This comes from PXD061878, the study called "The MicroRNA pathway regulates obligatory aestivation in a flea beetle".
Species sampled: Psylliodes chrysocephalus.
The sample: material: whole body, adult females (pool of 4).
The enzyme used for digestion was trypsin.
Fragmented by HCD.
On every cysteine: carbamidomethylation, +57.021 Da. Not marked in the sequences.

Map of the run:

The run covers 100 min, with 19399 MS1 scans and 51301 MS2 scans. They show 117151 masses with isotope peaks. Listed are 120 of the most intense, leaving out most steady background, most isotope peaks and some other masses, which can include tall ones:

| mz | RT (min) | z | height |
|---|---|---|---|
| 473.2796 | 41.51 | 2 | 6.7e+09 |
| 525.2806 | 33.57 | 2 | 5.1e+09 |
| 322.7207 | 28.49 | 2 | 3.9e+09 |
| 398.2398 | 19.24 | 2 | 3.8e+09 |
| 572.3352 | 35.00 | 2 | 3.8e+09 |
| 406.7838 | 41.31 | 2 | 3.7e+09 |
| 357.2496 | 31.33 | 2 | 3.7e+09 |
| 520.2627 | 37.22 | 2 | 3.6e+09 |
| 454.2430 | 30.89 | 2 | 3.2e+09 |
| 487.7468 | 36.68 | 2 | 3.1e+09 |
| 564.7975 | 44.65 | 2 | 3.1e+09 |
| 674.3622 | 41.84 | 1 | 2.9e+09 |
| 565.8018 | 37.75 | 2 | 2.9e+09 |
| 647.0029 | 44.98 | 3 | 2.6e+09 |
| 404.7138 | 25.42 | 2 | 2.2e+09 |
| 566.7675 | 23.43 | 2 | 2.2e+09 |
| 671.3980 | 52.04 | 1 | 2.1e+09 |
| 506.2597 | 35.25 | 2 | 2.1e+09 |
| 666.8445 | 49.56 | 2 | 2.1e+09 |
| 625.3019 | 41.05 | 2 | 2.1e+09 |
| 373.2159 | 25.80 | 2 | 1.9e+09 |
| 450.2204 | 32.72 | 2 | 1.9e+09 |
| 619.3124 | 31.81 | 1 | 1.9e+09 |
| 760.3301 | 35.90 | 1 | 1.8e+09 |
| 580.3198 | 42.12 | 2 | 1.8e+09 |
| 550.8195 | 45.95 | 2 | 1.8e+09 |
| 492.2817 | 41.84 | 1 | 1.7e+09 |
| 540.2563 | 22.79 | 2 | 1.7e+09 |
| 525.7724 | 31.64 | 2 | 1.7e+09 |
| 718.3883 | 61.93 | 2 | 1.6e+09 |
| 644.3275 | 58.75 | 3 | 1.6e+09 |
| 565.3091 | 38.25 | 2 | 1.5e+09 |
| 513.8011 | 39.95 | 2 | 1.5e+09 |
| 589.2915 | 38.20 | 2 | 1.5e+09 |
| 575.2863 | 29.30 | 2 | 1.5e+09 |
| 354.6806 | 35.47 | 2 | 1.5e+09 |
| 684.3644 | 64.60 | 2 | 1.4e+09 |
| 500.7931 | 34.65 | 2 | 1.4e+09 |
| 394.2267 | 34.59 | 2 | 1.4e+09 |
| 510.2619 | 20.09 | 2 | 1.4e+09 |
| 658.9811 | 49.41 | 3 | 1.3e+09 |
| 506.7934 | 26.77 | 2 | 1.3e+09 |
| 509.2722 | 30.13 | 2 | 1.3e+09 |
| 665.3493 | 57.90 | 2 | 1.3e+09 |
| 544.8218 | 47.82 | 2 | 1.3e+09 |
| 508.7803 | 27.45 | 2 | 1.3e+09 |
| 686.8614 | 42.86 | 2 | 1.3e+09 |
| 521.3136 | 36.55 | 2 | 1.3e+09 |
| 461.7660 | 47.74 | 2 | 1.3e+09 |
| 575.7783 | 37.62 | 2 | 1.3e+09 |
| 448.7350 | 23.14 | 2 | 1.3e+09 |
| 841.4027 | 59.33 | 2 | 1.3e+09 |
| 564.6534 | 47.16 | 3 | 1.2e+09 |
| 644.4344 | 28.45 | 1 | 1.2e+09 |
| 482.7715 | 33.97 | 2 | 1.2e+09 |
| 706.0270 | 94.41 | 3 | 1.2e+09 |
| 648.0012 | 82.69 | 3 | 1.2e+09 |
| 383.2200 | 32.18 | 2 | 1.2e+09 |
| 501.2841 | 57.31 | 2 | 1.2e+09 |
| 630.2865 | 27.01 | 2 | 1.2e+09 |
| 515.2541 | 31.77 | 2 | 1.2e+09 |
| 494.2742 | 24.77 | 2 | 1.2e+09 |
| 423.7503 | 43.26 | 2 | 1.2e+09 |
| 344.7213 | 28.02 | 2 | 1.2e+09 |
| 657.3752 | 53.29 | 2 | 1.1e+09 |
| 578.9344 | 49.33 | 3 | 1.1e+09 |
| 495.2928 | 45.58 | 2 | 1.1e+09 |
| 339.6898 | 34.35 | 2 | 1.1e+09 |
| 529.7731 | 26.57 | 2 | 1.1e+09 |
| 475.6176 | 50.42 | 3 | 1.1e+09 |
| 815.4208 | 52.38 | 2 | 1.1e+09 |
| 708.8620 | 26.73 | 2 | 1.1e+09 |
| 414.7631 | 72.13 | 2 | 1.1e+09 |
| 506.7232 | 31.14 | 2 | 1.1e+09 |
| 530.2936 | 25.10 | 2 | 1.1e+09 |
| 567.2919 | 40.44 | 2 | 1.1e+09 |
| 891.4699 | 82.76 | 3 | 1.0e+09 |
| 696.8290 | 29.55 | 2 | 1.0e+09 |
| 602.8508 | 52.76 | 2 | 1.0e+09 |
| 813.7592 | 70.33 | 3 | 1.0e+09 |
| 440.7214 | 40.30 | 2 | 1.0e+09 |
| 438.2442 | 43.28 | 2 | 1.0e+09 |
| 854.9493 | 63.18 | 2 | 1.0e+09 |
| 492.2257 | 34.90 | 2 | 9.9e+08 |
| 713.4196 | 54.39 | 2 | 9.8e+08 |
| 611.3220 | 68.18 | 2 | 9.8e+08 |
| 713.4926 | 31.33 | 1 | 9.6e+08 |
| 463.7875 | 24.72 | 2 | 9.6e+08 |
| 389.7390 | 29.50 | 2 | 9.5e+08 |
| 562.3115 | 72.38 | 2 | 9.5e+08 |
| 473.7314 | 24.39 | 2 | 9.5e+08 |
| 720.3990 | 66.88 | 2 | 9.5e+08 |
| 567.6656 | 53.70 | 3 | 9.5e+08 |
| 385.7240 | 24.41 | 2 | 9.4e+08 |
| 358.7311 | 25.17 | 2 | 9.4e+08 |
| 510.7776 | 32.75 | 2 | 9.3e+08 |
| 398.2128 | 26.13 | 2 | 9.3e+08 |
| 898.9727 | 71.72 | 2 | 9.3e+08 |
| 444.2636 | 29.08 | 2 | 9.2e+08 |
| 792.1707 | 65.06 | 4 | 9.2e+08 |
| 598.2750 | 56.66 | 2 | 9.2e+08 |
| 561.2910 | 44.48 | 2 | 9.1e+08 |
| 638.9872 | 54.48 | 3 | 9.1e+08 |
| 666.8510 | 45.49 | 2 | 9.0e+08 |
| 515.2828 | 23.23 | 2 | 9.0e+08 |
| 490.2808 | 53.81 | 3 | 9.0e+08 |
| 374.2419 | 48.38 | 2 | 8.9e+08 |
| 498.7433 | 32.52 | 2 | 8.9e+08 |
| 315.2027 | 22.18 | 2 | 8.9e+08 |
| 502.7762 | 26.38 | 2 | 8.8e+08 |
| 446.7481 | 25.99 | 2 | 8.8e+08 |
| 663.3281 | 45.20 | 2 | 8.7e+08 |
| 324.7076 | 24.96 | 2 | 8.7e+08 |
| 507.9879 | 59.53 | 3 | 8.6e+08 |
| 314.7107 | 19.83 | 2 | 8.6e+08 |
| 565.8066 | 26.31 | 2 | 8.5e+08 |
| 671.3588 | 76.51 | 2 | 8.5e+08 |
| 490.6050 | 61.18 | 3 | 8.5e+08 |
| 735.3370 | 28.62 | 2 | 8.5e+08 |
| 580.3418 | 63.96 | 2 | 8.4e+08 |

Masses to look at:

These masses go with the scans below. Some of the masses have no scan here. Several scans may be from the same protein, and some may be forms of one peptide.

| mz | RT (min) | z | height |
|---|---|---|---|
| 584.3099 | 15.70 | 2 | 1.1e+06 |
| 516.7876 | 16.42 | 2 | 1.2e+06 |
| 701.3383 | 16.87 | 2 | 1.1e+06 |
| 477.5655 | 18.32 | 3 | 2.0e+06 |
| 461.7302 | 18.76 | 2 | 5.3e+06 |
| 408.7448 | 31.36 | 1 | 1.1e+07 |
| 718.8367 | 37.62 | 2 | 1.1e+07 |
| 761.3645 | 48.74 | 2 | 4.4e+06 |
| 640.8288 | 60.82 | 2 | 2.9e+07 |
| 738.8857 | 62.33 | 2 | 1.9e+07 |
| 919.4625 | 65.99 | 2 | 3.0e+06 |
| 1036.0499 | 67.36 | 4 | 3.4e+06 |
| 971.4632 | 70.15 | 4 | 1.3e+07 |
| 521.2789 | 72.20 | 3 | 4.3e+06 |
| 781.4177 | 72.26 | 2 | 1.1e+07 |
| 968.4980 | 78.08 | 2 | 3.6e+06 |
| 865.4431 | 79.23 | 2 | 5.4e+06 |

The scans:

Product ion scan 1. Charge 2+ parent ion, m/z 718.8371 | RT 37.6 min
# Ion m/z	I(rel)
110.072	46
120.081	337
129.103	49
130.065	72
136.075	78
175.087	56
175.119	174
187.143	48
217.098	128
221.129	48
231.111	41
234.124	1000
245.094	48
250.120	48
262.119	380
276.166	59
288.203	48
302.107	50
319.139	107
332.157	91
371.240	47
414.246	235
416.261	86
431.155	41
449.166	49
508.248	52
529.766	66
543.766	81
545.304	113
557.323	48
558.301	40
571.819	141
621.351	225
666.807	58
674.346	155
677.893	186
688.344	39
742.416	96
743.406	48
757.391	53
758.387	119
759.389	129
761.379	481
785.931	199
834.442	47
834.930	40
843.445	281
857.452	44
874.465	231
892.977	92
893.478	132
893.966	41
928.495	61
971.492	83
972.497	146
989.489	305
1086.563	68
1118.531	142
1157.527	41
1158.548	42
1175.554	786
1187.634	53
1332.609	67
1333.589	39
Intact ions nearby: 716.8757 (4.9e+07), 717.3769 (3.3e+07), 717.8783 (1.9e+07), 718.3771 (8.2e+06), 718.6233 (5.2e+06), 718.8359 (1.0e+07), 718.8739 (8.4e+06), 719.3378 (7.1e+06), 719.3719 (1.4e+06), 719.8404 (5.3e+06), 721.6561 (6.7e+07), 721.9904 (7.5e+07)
ID: NFGEDLSEEQLR [very strong]
Matched peaks:
F immonium: 120.08
y1+: 175.12
a2+: 234.12
b2-NH3+: 245.09
b2+: 262.12
y2+: 288.20
b3+: 319.14
y3+: 416.26
b4-NH3+: 431.16
internal FGED: 449.17
y4+: 545.30
y5+: 674.35
y6+: 761.38
y7+: 874.47
y8+: 989.49
y9+: 1118.53
y10+: 1175.55

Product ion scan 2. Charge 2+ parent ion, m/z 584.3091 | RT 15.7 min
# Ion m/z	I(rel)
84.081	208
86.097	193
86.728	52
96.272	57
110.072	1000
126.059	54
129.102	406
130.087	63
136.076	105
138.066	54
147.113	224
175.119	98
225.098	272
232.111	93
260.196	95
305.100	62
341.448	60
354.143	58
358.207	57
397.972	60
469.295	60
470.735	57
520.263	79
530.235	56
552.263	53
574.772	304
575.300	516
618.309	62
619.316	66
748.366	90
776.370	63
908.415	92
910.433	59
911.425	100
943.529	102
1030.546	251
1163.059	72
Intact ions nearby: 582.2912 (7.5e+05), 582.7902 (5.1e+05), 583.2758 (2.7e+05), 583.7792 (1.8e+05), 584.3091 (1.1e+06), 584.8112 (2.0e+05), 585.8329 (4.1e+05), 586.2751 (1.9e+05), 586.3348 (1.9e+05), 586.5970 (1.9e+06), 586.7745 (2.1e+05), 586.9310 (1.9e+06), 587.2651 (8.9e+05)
ID: HSELQQANLK [very strong]
Matched peaks:
K-NH3 immonium: 84.08
L/I immonium: 86.10
H immonium: 110.07
y1-H2O+: 129.10
y1-NH3+: 130.09
y1+: 147.11
b2+: 225.10
y2+: 260.20
b3+: 354.14
precursor-H2O++: 575.30
b7-H2O+: 776.37
b8+: 908.42
y8+: 943.53
y9+: 1030.55

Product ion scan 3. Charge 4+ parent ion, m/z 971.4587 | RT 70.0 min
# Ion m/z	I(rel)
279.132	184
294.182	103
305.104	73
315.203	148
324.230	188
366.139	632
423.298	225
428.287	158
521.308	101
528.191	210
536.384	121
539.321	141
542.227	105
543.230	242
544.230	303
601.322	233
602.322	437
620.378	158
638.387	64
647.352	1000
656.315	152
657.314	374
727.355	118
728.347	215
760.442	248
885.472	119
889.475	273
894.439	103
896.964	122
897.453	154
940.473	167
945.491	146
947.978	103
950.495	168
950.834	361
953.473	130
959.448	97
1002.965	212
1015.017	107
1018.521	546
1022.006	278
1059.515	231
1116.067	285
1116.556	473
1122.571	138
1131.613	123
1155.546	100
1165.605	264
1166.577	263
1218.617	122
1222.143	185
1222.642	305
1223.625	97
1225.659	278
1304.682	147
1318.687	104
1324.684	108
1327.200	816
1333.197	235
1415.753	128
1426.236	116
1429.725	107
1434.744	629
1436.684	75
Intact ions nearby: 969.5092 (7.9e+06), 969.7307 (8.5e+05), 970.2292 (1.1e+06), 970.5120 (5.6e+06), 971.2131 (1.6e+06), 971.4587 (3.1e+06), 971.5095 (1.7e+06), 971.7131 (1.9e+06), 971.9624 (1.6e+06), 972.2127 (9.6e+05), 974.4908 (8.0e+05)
ID: CVDLHPTEPWMLCSLYSGNINVWNHENQQLVK isolated at M+1 [weak]
Matched peaks:
y15++: 896.96
y16++: 940.47
y17++: 1022.01

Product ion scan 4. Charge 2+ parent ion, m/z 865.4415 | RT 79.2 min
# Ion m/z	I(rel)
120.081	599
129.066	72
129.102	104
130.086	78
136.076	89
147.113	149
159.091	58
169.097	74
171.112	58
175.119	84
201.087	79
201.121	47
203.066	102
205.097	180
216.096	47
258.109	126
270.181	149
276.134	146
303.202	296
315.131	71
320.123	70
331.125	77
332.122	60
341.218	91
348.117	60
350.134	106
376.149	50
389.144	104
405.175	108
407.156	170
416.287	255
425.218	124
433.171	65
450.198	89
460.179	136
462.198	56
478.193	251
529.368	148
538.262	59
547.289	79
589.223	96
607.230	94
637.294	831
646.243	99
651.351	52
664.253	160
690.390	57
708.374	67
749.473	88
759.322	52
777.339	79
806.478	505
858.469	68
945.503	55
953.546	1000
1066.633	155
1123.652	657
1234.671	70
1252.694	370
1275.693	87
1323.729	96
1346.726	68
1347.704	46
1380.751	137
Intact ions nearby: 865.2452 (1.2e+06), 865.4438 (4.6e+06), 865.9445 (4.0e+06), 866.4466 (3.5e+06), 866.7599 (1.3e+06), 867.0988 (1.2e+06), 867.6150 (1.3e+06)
ID: SDFGAEGIFGGYLLGVK [very strong]
Matched peaks:
F immonium: 120.08
internal GA: 129.07
y1-H2O+: 129.10
y1-NH3+: 130.09
Y immonium: 136.08
y1+: 147.11
internal GI: 171.11
internal AE: 201.09
b2+: 203.07
internal FG: 205.10
internal GAE: 258.11
internal LGV: 270.18
internal FGA: 276.13
y3+: 303.20
internal GAEG: 315.13
internal DFG: 320.12
b3-H2O+: 332.12
b3+: 350.13
b4-H2O+: 389.14
internal FGAE: 405.18
b4+: 407.16
y4+: 416.29
a5+: 450.20
b5-H2O+: 460.18
b5+: 478.19
y5+: 529.37
b6-H2O+: 589.22
b6+: 607.23
b7-H2O+: 646.24
b7+: 664.25
b8-H2O+: 759.32
b8+: 777.34
y8+: 806.48
y9+: 953.55
y10+: 1066.63
y11+: 1123.65
y12-H2O+: 1234.67
y12+: 1252.69
y13+: 1323.73
y14+: 1380.75

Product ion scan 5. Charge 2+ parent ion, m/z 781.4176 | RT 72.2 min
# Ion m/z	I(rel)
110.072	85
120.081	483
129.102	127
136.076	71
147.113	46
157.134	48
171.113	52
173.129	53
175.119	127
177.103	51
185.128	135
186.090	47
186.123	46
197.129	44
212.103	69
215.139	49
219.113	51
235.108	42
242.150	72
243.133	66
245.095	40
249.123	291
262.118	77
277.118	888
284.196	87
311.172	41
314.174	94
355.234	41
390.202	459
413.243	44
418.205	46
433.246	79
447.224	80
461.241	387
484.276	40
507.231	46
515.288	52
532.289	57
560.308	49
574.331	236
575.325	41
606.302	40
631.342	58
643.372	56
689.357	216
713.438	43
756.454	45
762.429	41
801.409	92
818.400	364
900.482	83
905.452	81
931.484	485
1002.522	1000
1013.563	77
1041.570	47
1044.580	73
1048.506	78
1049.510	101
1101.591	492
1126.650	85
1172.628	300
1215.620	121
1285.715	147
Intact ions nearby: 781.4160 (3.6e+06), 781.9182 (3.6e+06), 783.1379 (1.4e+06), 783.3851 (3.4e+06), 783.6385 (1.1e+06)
ID: FELAVALEDLNTAR [very strong]
Matched peaks:
F immonium: 120.08
internal LA-CO: 157.13
internal AV: 171.11
y1+: 175.12
internal LA: 185.13
internal EL-CO: 215.14
internal AVA: 242.15
internal EL: 243.13
a2+: 249.12
b2+: 277.12
internal LAV: 284.20
internal ELA: 314.17
internal LAVA: 355.23
b3+: 390.20
a4+: 433.25
b4+: 461.24
b5+: 560.31
y5+: 574.33
b6+: 631.34
y6+: 689.36
y7+: 818.40
y8+: 931.48
y9+: 1002.52
b10+: 1101.59
y11+: 1172.63
b11+: 1215.62
y12+: 1285.72

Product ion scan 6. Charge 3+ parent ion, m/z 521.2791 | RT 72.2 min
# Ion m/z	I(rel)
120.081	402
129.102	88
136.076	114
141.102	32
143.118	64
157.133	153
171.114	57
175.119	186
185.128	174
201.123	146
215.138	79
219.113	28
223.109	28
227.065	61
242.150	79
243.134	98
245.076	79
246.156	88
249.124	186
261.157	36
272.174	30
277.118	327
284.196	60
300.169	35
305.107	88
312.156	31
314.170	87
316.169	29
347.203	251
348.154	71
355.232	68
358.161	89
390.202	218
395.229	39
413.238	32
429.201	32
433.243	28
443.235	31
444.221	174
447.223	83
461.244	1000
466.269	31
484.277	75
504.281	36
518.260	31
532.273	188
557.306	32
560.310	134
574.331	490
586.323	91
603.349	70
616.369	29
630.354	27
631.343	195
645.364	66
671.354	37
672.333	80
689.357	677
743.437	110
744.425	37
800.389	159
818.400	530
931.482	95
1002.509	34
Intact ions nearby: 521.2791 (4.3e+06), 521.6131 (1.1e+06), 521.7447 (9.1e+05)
Same neutral mass as scan 5, in a different charge state and at about the same time. The peaks in common include scan 5's b4+, b5+, b6+, y1+, y5+, y6+, y7+ and y8+.
ID: FELAVALEDLNTAR [very strong]
Matched peaks:
F immonium: 120.08
internal AV-CO: 143.12
internal LA-CO: 157.13
internal AV: 171.11
y1+: 175.12
internal LA: 185.13
internal EL-CO: 215.14
internal ED-H2O: 227.07
internal AVA: 242.15
internal EL: 243.13
internal ED: 245.08
y2+: 246.16
a2+: 249.12
b2+: 277.12
internal LAV: 284.20
internal ELA: 314.17
y3+: 347.20
internal LAVA: 355.23
internal LED: 358.16
b3+: 390.20
internal ELAV: 413.24
internal ALED: 429.20
a4+: 433.24
y4-H2O+: 443.24
y4-NH3+: 444.22
b4+: 461.24
y5-NH3+: 557.31
b5+: 560.31
y5+: 574.33
a6+: 603.35
b6+: 631.34
y6-NH3+: 672.33
y6+: 689.36
b7+: 744.43
y7-H2O+: 800.39
y7+: 818.40
y8+: 931.48

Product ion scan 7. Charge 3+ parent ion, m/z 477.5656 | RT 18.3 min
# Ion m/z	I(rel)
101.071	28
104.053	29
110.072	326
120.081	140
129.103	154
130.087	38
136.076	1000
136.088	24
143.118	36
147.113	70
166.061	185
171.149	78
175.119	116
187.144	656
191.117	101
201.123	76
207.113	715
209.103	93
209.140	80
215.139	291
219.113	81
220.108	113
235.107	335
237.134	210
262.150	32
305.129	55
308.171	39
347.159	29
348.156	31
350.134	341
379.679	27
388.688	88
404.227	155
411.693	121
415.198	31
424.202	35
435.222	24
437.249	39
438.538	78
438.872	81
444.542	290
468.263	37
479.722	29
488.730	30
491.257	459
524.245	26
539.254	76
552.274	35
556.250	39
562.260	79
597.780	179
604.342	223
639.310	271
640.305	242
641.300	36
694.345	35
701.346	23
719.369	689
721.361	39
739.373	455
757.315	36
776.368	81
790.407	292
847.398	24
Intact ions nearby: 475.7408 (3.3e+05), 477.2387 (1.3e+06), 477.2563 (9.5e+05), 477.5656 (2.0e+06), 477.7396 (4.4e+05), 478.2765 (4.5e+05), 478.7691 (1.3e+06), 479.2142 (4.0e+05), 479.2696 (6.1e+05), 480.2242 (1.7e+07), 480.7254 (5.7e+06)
ID: VHAFEAHSDYVR [very strong]
Matched peaks:
H immonium: 110.07
F immonium: 120.08
Y immonium: 136.08
y1+: 175.12
a2+: 209.14
b2+: 237.13
b3+: 308.17
internal AFE: 348.16
y6-H2O++: 379.68
y6++: 388.69
y7-H2O++: 415.20
y7++: 424.20
y3+: 437.25
y11+++: 444.54
y8-H2O++: 479.72
y8++: 488.73
y4+: 552.27
y9++: 562.26
y10++: 597.78
y5+: 639.31
y6+: 776.37
y7+: 847.40

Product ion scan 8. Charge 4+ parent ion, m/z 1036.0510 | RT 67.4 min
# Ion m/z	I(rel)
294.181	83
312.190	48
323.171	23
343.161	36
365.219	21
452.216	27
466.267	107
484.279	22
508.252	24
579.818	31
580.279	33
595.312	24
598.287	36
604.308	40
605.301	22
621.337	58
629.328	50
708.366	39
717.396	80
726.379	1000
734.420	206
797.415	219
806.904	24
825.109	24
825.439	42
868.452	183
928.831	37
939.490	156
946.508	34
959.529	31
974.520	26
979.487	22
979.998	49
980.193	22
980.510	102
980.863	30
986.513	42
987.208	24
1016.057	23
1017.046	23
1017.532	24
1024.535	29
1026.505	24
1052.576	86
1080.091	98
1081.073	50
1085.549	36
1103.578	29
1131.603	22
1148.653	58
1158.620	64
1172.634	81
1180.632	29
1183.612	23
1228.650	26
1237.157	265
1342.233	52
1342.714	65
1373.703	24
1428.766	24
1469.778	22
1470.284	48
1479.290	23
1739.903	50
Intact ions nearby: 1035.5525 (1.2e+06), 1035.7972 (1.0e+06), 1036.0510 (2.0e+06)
ID: NPPQALLPGAQAPVQQAVHIQGQEPLTATMLAAAPPQEQK isolated at M+2 [strong]
Matched peaks:
internal PLT-H2O: 294.18
internal PLT: 312.19
internal PPQ: 323.17
internal PPQE: 452.22
internal PLTAT: 484.28
b5+: 508.25
b6-NH3+: 604.31
b6+: 621.34
y5+: 629.33
y6-H2O+: 708.37
b7-NH3+: 717.40
y6+: 726.38
b7+: 734.42
y7+: 797.42
y16-NH3++: 825.44
y8+: 868.45
y9+: 939.49
b10+: 959.53
b20++: 1016.06
y10+: 1052.58
b21++: 1080.09
y32+++: 1103.58
b12+: 1158.62
b23++: 1172.63
y11+: 1183.61
b24-NH3++: 1228.65
b24++: 1237.16
b26++: 1342.23
b29-H2O++: 1469.78
b29-NH3++: 1470.28

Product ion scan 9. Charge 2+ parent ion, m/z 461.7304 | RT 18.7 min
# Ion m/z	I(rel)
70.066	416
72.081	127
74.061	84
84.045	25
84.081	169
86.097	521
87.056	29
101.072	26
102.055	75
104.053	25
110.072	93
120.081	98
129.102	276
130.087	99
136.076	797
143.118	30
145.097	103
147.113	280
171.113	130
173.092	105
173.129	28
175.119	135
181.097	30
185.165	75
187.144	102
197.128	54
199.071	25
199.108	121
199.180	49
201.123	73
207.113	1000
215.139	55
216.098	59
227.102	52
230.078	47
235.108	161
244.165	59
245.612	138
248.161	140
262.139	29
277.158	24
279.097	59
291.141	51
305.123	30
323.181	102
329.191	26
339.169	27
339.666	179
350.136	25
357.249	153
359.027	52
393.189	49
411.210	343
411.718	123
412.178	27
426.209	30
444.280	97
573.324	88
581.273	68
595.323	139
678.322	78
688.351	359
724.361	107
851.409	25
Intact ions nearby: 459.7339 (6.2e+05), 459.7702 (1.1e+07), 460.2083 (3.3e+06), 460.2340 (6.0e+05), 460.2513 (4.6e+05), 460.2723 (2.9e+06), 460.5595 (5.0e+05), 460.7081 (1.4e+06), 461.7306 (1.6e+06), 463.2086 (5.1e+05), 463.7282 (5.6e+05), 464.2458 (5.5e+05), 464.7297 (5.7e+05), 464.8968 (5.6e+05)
ID: no confident match

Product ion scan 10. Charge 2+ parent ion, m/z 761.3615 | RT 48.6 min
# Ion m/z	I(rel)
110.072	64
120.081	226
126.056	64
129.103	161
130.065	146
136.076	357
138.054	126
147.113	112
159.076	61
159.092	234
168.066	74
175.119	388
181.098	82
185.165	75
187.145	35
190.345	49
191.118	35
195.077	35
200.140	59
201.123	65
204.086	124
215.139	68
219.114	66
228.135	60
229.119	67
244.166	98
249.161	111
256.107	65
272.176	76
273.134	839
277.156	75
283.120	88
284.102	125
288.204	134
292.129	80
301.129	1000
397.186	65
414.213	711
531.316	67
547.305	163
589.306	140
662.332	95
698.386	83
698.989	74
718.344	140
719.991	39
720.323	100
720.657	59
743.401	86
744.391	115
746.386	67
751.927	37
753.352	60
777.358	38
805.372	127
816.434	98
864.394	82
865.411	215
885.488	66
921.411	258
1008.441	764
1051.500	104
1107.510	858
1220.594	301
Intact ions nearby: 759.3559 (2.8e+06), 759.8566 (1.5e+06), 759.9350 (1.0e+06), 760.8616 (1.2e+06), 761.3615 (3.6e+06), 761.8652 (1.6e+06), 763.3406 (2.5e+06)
ID: NWIVSGSDDMQIR isolated at M+1 [very strong]
Matched peaks:
W immonium: 159.09
y1+: 175.12
a2+: 273.13
b2-H2O+: 283.12
b2-NH3+: 284.10
y2+: 288.20
b2+: 301.13
b3-NH3+: 397.19
b3+: 414.21
y4+: 547.31
y5+: 662.33
y6+: 777.36
y7+: 864.39
y8+: 921.41
y9+: 1008.44
y10+: 1107.51
y11+: 1220.59

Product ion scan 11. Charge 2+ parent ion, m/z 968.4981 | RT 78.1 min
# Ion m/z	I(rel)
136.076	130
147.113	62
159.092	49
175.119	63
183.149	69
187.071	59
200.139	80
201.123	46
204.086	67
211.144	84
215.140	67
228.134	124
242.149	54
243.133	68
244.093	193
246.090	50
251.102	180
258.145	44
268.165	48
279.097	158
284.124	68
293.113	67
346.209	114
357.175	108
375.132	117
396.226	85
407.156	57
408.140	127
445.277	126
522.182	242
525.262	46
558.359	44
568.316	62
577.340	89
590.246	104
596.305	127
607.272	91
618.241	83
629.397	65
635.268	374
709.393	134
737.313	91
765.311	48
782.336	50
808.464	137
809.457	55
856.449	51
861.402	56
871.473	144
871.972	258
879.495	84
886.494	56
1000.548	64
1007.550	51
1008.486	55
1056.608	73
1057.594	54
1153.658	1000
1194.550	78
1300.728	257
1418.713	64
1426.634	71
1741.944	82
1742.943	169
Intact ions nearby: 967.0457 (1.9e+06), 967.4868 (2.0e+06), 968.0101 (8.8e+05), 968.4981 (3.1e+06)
ID: DYENLFPGLQEAIVAQK isolated at M+1 [very strong]
Matched peaks:
Y immonium: 136.08
y1+: 147.11
internal NL-CO: 200.14
internal NL: 228.13
internal LQ: 242.15
internal EN: 244.09
a2+: 251.10
y2-NH3+: 258.15
internal PGL: 268.17
b2+: 279.10
internal YE: 293.11
y3+: 346.21
internal ENL: 357.18
internal PGLQ: 396.23
internal YEN: 407.16
b3+: 408.14
y4+: 445.28
b4+: 522.18
y5+: 558.36
internal PGLQEA: 596.31
a5+: 607.27
b5-NH3+: 618.24
y6+: 629.40
b5+: 635.27
b6-NH3+: 765.31
b6+: 782.34
y8+: 886.49
y10+: 1056.61
y11+: 1153.66
y12+: 1300.73

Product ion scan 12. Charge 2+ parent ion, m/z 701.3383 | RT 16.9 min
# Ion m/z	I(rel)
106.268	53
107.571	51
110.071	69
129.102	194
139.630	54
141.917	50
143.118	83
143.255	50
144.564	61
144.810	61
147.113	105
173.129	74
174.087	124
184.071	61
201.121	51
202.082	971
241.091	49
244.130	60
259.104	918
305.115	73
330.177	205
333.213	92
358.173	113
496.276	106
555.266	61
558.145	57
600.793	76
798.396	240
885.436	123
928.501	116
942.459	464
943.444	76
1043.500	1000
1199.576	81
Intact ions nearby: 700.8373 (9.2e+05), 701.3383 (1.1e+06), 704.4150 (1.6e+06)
ID: NSGVTGSSSQYSVK isolated at M+1 [very strong]
Matched peaks:
y1-H2O+: 129.10
y1+: 147.11
internal VT-CO: 173.13
a2+: 174.09
b2-H2O+: 184.07
internal VT: 201.12
b2+: 202.08
b3-H2O+: 241.09
internal SGV: 244.13
b3+: 259.10
a4+: 330.18
y3+: 333.21
b4+: 358.17
y4+: 496.28
y7+: 798.40
y8+: 885.44
y9+: 942.46
y10+: 1043.50

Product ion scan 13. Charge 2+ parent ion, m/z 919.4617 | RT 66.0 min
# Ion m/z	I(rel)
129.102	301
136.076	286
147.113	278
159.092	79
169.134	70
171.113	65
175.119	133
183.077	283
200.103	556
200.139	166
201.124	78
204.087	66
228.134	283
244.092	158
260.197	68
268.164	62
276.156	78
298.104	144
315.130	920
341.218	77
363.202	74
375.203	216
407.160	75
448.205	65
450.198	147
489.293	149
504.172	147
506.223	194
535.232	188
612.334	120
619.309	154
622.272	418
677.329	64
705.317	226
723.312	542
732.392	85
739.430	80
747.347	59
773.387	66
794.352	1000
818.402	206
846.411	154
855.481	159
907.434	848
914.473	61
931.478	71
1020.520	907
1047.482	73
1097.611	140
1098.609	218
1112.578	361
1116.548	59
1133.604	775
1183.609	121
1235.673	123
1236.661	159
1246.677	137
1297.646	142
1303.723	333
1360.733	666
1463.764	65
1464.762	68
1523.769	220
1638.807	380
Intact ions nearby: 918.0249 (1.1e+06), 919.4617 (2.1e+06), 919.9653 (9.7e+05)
ID: AQDYGGLLLLATSSGDEK [very strong]
Matched peaks:
y1-H2O+: 129.10
Y immonium: 136.08
y1+: 147.11
internal GL: 171.11
b2-NH3+: 183.08
b2+: 200.10
internal GGL: 228.13
internal QD: 244.09
y2+: 276.16
b3-NH3+: 298.10
b3+: 315.13
internal GGLL: 341.22
y4+: 448.21
y5+: 535.23
y6+: 622.27
a7+: 677.33
b7+: 705.32
y7+: 723.31
y8+: 794.35
b8+: 818.40
y9+: 907.43
b9-NH3+: 914.47
b9+: 931.48
y10+: 1020.52
b11-H2O+: 1097.61
y11+: 1133.60
y12+: 1246.68
y13+: 1303.72
y14+: 1360.73
y15+: 1523.77
y16+: 1638.81

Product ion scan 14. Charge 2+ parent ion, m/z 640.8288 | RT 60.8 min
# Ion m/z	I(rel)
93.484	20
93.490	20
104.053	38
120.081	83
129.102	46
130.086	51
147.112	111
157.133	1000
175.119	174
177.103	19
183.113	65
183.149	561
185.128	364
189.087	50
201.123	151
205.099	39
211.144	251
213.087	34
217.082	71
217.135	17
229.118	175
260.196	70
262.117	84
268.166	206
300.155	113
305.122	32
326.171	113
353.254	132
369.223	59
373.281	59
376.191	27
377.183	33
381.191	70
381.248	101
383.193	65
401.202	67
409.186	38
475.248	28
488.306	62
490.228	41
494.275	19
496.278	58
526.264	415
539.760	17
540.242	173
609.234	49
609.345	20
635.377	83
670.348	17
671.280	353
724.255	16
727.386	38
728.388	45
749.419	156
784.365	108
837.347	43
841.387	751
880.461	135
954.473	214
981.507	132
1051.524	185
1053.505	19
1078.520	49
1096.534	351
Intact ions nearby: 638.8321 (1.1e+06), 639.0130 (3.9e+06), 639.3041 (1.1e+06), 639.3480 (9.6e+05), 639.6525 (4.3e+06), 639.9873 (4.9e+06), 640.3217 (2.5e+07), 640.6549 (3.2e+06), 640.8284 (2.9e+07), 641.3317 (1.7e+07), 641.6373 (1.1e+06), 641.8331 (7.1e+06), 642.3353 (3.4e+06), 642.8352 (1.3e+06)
ID: ALDTMNFDLIK [moderate]; alternatively ALDTMNFDLLK [very weak]
Matched peaks (first sequence):
M immonium: 104.05
F immonium: 120.08
y1-H2O+: 129.10
y1-NH3+: 130.09
y1+: 147.11
a2+: 157.13
b2+: 185.13
y2+: 260.20
b3+: 300.16
y3+: 373.28
b4-H2O+: 383.19
b4+: 401.20
y4+: 488.31
internal NFDL: 490.23
y9-H2O++: 539.76
y5+: 635.38
y6+: 749.42
y7+: 880.46
y8+: 981.51
y9-H2O+: 1078.52
y9+: 1096.53

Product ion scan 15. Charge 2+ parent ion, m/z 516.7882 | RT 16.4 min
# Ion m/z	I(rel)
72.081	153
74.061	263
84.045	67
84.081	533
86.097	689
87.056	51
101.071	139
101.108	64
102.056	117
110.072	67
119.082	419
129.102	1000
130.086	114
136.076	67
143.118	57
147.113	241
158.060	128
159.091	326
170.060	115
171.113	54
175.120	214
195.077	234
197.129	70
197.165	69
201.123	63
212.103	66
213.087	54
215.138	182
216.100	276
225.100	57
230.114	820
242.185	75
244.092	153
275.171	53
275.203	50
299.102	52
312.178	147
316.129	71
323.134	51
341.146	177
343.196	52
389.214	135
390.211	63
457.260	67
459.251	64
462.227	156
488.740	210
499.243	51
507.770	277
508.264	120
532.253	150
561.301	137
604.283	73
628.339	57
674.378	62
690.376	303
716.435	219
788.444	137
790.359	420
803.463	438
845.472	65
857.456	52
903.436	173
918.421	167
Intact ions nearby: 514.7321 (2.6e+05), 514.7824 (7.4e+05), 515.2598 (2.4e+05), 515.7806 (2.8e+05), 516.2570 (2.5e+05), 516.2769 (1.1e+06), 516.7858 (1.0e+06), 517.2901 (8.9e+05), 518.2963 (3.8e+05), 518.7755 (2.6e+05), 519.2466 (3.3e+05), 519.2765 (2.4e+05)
ID: TQLSTINQK [very strong]
Matched peaks:
a1+: 74.06
Q-NH3 immonium: 84.05
K-NH3 immonium: 84.08
L/I immonium: 86.10
N immonium: 87.06
Q immonium: 101.07
K immonium: 101.11
y1-H2O+: 129.10
y1-NH3+: 130.09
y1+: 147.11
b2-H2O+: 212.10
b2-NH3+: 213.09
b2+: 230.11
y2+: 275.17
b3+: 343.20
y3+: 389.21
y8-H2O++: 457.26
y6+: 690.38
y7+: 803.46

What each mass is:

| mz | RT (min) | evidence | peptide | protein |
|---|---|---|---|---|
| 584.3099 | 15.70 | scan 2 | HSELQQANLK | Coatomer subunit beta' (A0A9P0CRC7) |
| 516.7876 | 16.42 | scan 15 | TQLSTINQK | Coatomer subunit beta' (A0A9P0CRC7) |
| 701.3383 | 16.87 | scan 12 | NSGVTGSSSQYSVK isolated at M+1 | Coatomer subunit beta' (A0A9P0CRC7) |
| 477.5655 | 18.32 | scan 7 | VHAFEAHSDYVR | Coatomer subunit beta' (A0A9P0CRC7) |
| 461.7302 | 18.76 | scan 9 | unlabelled | - |
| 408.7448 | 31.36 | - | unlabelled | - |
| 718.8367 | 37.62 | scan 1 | NFGEDLSEEQLR | Polyadenylate-binding protein (A0A9P0CNQ4) |
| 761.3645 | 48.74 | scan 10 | NWIVSGSDDMQIR isolated at M+1 | Coatomer subunit beta' (A0A9P0CRC7) |
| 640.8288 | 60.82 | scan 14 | ALDTMNFDLIK (I or L uncertain) | Polyadenylate-binding protein (A0A9P0CNQ4) |
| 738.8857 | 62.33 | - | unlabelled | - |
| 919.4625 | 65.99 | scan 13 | AQDYGGLLLLATSSGDEK | Coatomer subunit beta' (A0A9P0CRC7) |
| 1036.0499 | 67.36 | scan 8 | NPPQALLPGAQAPVQQAVHIQGQEPLTATMLAAAPPQEQK isolated at M+2 | Polyadenylate-binding protein (A0A9P0CNQ4) |
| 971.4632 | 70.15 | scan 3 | CVDLHPTEPWMLCSLYSGNINVWNHENQQLVK isolated at M+1 (uncertain) | Coatomer subunit beta' (A0A9P0CRC7), if the peptide is right |
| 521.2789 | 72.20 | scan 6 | FELAVALEDLNTAR | Coatomer subunit beta' (A0A9P0CRC7) |
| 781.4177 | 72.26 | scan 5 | FELAVALEDLNTAR | Coatomer subunit beta' (A0A9P0CRC7) |
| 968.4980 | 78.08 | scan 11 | DYENLFPGLQEAIVAQK isolated at M+1 | Coatomer subunit beta' (A0A9P0CRC7) |
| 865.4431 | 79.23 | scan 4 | SDFGAEGIFGGYLLGVK | Coatomer subunit beta' (A0A9P0CRC7) |

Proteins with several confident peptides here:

- Scans 1, 8 and 14: 3 peptides of Polyadenylate-binding protein (PSYICH_LOCUS4465, A0A9P0CNQ4). These scans cover residues 68-78, 198-209 and 516-555 of its 626 residues.
- Scans 2, 4, 5, 6, 7, 10, 11, 12, 13 and 15: 9 peptides of Coatomer subunit beta' (PSYICH_LOCUS5476, A0A9P0CRC7). These scans cover residues 70-82, 92-103, 320-329, 428-444, 646-659, 694-711, 776-784, 794-810 and 846-859 of its 906 residues. Scan 3 may belong here too.